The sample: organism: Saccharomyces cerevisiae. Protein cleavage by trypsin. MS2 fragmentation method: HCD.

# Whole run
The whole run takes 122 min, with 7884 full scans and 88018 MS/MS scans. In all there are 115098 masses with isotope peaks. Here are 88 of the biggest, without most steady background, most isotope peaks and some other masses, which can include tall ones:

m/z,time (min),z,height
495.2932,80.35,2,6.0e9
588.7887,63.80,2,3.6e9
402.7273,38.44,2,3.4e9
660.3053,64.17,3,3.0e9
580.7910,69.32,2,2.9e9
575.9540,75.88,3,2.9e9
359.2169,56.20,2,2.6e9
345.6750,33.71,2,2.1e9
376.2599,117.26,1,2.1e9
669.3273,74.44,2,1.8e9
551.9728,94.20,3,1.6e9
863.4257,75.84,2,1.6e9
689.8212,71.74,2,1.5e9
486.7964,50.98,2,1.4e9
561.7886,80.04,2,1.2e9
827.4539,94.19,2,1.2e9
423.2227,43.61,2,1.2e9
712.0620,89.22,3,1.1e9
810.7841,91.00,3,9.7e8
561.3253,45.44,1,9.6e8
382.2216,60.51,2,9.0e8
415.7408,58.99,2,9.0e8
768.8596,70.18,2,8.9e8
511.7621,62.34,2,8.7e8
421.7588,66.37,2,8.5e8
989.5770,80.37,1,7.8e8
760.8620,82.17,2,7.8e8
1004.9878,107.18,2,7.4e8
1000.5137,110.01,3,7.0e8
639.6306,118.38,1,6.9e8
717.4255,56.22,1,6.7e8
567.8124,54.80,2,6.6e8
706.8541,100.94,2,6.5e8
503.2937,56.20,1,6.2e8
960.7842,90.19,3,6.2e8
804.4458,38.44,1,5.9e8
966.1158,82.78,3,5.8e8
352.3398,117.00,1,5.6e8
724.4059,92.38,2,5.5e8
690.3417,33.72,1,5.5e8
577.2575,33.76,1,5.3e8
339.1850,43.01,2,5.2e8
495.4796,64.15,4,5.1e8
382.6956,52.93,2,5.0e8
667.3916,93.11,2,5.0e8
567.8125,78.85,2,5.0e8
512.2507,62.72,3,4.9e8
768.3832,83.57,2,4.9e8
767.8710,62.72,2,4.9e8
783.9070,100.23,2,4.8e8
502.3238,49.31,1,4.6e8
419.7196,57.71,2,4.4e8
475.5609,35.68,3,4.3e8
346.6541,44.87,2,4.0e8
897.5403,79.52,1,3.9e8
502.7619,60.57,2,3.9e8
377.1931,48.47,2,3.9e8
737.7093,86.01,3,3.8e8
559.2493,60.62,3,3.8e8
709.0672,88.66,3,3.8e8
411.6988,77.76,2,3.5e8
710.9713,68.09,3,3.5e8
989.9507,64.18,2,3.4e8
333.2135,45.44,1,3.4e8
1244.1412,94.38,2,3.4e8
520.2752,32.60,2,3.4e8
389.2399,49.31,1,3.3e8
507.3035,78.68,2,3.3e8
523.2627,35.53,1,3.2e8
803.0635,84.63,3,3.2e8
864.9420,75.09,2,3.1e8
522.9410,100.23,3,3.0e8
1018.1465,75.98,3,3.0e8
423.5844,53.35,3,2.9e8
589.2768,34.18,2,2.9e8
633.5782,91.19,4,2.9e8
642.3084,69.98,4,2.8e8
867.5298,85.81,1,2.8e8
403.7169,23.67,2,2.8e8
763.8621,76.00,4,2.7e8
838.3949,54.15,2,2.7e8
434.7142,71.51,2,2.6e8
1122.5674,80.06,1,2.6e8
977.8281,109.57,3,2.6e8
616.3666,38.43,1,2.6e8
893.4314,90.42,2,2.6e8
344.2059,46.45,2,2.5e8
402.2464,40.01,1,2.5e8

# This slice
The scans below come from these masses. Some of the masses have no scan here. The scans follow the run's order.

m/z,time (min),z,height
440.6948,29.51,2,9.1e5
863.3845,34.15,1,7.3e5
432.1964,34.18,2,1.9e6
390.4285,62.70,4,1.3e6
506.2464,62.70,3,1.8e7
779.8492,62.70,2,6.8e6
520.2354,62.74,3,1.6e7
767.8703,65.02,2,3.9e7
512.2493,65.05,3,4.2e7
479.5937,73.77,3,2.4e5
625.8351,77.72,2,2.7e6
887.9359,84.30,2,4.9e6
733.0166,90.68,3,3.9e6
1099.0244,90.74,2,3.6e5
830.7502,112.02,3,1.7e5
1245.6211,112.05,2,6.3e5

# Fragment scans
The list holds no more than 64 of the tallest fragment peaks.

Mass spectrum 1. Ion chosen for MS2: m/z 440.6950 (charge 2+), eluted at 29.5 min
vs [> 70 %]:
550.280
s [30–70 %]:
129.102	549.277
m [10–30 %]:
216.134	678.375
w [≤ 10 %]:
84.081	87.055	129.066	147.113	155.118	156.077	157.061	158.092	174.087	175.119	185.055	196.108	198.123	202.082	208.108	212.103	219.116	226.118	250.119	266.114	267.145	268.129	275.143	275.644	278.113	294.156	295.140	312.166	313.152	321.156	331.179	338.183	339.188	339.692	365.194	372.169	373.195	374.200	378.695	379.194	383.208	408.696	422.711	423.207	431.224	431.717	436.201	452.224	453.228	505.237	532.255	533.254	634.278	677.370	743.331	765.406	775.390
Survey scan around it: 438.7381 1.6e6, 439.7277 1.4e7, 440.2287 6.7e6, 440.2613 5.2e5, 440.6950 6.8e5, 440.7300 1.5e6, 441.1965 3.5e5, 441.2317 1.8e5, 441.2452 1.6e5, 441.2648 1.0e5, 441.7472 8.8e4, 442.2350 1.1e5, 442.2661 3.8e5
Best match: M(+15.99)VEENSR
Match confidence: very likely, 90%
Assignments: y1 = 175.12; y5 = 634.28; a2 = 219.12; immonium N = 87.06; parent-CH4SO(2+) = 408.70; y4 = 505.24; y1-NH3 = 158.09

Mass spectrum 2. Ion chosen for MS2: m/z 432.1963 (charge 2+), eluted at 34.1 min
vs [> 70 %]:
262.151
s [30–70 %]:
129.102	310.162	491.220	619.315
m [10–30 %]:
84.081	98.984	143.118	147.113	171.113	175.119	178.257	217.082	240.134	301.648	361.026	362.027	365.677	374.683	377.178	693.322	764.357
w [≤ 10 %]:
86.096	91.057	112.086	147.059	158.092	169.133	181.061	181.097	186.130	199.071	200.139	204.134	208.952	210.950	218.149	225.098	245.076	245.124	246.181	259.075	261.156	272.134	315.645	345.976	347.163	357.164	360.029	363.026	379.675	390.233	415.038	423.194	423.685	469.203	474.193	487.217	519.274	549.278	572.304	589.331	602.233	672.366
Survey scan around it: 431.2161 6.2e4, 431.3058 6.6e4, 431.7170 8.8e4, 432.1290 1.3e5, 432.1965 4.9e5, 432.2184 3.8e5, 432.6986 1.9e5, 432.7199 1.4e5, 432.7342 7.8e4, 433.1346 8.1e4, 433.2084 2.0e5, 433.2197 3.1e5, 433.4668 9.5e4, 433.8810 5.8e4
Best match: DEKNDSR
Match confidence: near certain, 99%
Assignments: y2 = 262.15; y4 = 491.22; y5(2+) = 310.16; y5 = 619.32; y6-H2O(2+) = 365.68; a2 = 217.08; y1 = 175.12; y6(2+) = 374.68; y3 = 377.18; immonium K-NH3 = 84.08; y5-NH3(2+) = 301.65; y1-NH3 = 158.09; parent-NH3(2+) = 423.69; b2 = 245.08; y4-NH3 = 474.19; y2-NH3 = 245.12; b4-H2O = 469.20; parent-H2O(2+) = 423.19; b4 = 487.22; immonium R-NH3 = 112.09

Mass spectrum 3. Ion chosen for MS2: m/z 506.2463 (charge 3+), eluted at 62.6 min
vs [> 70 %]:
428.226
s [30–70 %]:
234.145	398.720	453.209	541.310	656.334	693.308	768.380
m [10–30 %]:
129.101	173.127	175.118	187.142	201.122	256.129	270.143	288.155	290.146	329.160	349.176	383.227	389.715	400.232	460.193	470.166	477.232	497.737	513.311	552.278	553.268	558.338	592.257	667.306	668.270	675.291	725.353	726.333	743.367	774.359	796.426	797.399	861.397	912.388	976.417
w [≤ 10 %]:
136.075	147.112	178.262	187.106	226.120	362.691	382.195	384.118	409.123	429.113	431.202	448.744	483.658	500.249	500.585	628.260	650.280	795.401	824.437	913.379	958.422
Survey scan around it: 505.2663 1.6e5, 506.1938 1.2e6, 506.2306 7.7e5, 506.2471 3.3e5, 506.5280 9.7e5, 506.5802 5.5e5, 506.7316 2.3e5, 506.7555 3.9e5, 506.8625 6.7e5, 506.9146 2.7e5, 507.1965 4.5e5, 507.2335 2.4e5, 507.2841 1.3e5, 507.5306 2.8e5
Best match: RDGVLDSVT(-18.01)DQDSK
Match confidence: toss-up, 45%
Next best: RDGVLDS(-18.01)VTDQDSK, long shot, 20%; something unlisted, long shot, 35%
Assignments (first sequence): b4 = 428.23; b5 = 541.31; b6 = 656.33; y2 = 234.15; a4 = 400.23; a5 = 513.31; b7-H2O = 725.35; y1-H2O = 129.10; y9 = 976.42; y5 = 592.26; b7 = 743.37; y6 = 675.29; int SVT(-18.01) = 270.14; y8 = 861.40; b7-NH3 = 726.33; y3 = 349.18; y4 = 477.23; b3 = 329.16; y7 = 774.36; parent-H2O(3+) 13C = 500.59; y8(2+) = 431.20; b8-H2O = 824.44; y1 = 147.11; parent-H2O(3+) = 500.25; y9-H2O = 958.42

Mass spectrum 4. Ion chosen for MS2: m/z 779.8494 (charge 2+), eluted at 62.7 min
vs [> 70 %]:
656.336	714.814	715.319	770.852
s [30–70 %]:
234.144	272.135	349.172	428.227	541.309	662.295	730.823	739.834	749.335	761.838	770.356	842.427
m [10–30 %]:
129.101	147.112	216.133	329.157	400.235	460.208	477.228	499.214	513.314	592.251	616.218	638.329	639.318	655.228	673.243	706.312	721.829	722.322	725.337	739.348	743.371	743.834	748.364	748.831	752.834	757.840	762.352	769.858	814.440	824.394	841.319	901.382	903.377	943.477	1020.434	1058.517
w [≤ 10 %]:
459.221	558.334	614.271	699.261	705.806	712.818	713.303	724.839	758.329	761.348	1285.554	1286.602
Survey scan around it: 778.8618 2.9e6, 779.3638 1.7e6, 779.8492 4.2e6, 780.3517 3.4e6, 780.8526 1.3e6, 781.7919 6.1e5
Best match: RDGVLDSVTDQDSK and an aluminium ion in place of three protons (+23.958 Da), position not fixed by the fragments
Match confidence: very likely, 90%
Assignments: b6 = 656.34; parent-H2O(2+) = 770.85; b2 = 272.14; b5 = 541.31; y2 = 234.14; b4 = 428.23; b8 = 842.43; b10 = 1058.52; b6-H2O = 638.33; a5 = 513.31; y5 = 616.22; y1 = 147.11; b9 = 943.48; y2-H2O = 216.13; y8 = 903.38; b3 = 329.16; y1-H2O = 129.10; b6-NH3 = 639.32; a8 = 814.44; b7 = 743.37; y6-H2O = 699.26

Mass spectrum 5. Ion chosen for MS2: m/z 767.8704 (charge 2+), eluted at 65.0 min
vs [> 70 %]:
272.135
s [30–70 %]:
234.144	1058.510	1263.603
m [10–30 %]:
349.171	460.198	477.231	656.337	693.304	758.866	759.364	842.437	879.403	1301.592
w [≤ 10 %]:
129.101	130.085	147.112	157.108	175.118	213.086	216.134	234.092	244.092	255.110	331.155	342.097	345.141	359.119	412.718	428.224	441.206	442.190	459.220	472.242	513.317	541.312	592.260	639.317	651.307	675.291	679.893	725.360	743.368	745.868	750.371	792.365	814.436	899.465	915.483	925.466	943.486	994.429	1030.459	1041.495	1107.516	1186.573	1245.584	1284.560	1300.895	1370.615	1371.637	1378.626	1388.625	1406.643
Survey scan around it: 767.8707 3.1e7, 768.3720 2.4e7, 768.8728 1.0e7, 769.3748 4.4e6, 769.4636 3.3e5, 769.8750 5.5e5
Against scan 4, this peptide measures about 23.96 Da lighter. Shared peaks include that scan's b5, b6, b7, b8, b9, b10, y1 and y2. Shifted by that mass: scan 4's y5 to 592.26, y8 to 879.40.
Best match: RDGVLDSVTDQDSK
Match confidence: near certain, 99%
Assignments: b2 = 272.14; y12 = 1263.60; y2 = 234.14; b10 = 1058.51; b12 = 1301.59; b6 = 656.34; parent-NH3(2+) = 759.36; b8 = 842.44; y4 = 477.23; y8 = 879.40; parent-H2O(2+) = 758.87; y6 = 693.30; y4-NH3 = 460.20; y3 = 349.17; b9 = 943.49; y5 = 592.26; a8 = 814.44; y1 = 147.11; b11 = 1186.57; b7 = 743.37; y1-H2O = 129.10; b13 = 1388.63; b5 = 541.31; y2-H2O = 216.13; y4-H2O = 459.22; y9 = 994.43; b4 = 428.22; int DQ = 244.09; b10-NH3 = 1041.50; y12-H2O = 1245.58; b12-NH3 = 1284.56; y1-NH3 = 130.09; b7-H2O = 725.36; y10 = 1107.52; a9 = 915.48; b9-H2O = 925.47; b6-NH3 = 639.32; b9(2+) = 472.24; a5 = 513.32; y7 = 792.37; b13-H2O = 1370.62; int DQD = 359.12; b2-NH3 = 255.11; b8-H2O(2+) = 412.72; y6-H2O = 675.29; int TDQ = 345.14; y13 = 1378.63; b12(2+) = 651.31

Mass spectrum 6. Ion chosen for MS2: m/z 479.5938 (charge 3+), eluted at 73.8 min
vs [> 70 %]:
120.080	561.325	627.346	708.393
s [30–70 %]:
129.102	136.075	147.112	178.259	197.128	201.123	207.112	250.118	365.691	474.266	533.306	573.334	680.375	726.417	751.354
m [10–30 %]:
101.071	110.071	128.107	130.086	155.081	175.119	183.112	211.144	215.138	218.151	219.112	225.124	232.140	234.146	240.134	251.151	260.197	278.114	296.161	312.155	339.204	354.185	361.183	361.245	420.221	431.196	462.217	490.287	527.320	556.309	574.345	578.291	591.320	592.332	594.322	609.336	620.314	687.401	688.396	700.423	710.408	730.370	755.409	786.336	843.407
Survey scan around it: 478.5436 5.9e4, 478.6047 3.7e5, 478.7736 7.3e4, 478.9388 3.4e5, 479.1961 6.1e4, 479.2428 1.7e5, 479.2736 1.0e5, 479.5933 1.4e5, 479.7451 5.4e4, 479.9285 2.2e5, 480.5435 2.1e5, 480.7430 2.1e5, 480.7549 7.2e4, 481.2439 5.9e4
Best match: LHPGSQMIVLEGR
Match confidence: near certain, 99%
Assignments: y5 = 573.33; b7 = 751.35; y4 = 474.27; b6 = 620.31; y1 = 175.12; y2 = 232.14; immonium H = 110.07; y3 = 361.18; b2 = 251.15; y5-NH3 = 556.31; immonium Q = 101.07

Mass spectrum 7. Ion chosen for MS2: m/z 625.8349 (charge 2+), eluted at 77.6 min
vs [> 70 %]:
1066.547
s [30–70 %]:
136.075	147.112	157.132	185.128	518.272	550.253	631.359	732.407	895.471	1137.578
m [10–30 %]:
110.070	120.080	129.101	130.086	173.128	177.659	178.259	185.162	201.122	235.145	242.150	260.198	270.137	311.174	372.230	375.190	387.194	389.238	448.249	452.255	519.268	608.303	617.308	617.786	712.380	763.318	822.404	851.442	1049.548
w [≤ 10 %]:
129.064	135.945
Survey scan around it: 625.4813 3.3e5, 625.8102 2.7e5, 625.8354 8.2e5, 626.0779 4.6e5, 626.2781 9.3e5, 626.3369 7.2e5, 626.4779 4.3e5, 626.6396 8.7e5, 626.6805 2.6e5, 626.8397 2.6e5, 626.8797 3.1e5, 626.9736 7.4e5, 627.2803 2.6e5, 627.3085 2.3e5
Best match: LAGNYTLEEIK
Match confidence: near certain, 99%
Assignments: y9 = 1066.55; a2 = 157.13; b2 = 185.13; y6 = 732.41; immonium Y = 136.08; y10 = 1137.58; y1 = 147.11; y4 = 518.27; y5 = 631.36; y7 = 895.47; y1-H2O = 129.10; b3 = 242.15; y2 = 260.20; y1-NH3 = 130.09; y3 = 389.24; y7(2+) = 448.25; int AG = 129.06

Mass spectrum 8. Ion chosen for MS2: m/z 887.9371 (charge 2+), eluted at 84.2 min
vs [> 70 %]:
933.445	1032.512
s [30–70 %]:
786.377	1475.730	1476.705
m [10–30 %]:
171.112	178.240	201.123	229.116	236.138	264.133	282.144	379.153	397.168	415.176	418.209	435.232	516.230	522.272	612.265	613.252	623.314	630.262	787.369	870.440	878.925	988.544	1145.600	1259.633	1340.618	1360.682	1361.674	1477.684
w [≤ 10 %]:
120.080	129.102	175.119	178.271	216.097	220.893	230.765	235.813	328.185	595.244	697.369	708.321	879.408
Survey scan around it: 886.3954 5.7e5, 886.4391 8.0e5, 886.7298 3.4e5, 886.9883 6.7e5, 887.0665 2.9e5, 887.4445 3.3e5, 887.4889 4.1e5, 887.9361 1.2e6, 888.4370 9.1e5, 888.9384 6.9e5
Best match: no confident match

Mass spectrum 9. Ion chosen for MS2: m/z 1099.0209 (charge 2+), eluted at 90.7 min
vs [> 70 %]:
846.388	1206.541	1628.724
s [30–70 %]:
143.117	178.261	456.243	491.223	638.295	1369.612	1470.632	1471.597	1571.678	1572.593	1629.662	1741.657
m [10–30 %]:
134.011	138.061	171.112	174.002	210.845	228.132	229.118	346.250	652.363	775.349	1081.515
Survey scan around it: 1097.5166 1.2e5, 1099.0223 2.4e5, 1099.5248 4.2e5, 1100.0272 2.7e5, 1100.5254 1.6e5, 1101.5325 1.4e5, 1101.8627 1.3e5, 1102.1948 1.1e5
Best match: AVGIDLGTTYSC[+71.0371]VAHFSNDR
Match confidence: very likely, 90%
Assignments: y7 = 846.39; y14 = 1628.72; y10 = 1206.54; y5 = 638.30; y4 = 491.22; y12 = 1470.63; a2 = 143.12; y11 = 1369.61; b5 = 456.24; y13 = 1571.68; b2 = 171.11; y6 = 775.35; int ID = 229.12; b3 = 228.13

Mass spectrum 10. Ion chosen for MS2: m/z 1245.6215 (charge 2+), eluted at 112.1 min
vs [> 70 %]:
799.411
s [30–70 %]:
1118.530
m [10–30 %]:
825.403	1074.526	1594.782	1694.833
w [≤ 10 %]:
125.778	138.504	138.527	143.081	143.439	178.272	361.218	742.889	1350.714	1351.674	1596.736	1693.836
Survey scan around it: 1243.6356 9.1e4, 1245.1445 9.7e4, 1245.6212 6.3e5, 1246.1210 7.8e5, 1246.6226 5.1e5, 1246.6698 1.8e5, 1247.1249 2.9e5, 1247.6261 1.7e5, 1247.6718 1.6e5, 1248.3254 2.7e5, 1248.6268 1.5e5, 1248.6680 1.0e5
Best match: AAGQLDQLVEDYINDELEIVSR
Match confidence: very likely, 90%
Assignments: y9 = 1074.53; y13 = 1594.78; y14 13C = 1694.83; y11 = 1350.71; y14 = 1693.84; y3 = 361.22; b2 = 143.08

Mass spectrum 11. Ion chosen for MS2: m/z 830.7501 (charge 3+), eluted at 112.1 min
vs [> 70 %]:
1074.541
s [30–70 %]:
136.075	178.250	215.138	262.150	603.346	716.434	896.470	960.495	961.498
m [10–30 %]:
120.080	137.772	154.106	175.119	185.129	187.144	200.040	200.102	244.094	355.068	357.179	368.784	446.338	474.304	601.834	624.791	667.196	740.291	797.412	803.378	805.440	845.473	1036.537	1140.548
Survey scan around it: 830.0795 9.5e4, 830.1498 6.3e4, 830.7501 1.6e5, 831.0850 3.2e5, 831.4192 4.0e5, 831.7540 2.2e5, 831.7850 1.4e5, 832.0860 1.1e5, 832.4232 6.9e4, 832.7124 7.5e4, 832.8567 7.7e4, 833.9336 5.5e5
Best match: AAGQLDQLVEDYINDELEIVSR
Match confidence: near certain, 99%
Assignments: y9 = 1074.54; immonium Y = 136.08; y6 = 716.43; y8 13C = 961.50; y8 = 960.50; y2 = 262.15; y5 = 603.35; b9 = 896.47; y7 = 845.47; b11 = 1140.55; b8 = 797.41; y1 = 175.12; y4 = 474.30; b3 = 200.10; int QLD = 357.18; int DQ = 244.09

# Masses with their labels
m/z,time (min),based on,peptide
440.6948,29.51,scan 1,M(+15.99)VEENSR
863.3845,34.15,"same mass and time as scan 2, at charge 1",DEKNDSR
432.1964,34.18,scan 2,DEKNDSR
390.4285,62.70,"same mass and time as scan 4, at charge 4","RDGVLDSVTDQDSK and an aluminium ion in place of three protons (+23.958 Da), position not fixed by the fragments"
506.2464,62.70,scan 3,RDGVLDSVT(-18.01)DQDSK (only a guess)
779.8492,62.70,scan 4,RDGVLDSVTDQDSK + an aluminium ion in place of three protons (+23.958 Da) (site open)
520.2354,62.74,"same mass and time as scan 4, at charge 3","RDGVLDSVTDQDSK and an aluminium ion in place of three protons (+23.958 Da), position not fixed by the fragments"
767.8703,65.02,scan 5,RDGVLDSVTDQDSK
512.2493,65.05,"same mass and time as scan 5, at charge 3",RDGVLDSVTDQDSK
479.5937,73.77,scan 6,LHPGSQMIVLEGR
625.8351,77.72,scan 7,LAGNYTLEEIK
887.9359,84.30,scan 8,unassigned
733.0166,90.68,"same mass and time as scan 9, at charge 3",AVGIDLGTTYSC[+71.0371]VAHFSNDR
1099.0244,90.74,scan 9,AVGIDLGTTYSC[+71.0371]VAHFSNDR
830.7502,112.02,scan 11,AAGQLDQLVEDYINDELEIVSR
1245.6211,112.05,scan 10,AAGQLDQLVEDYINDELEIVSR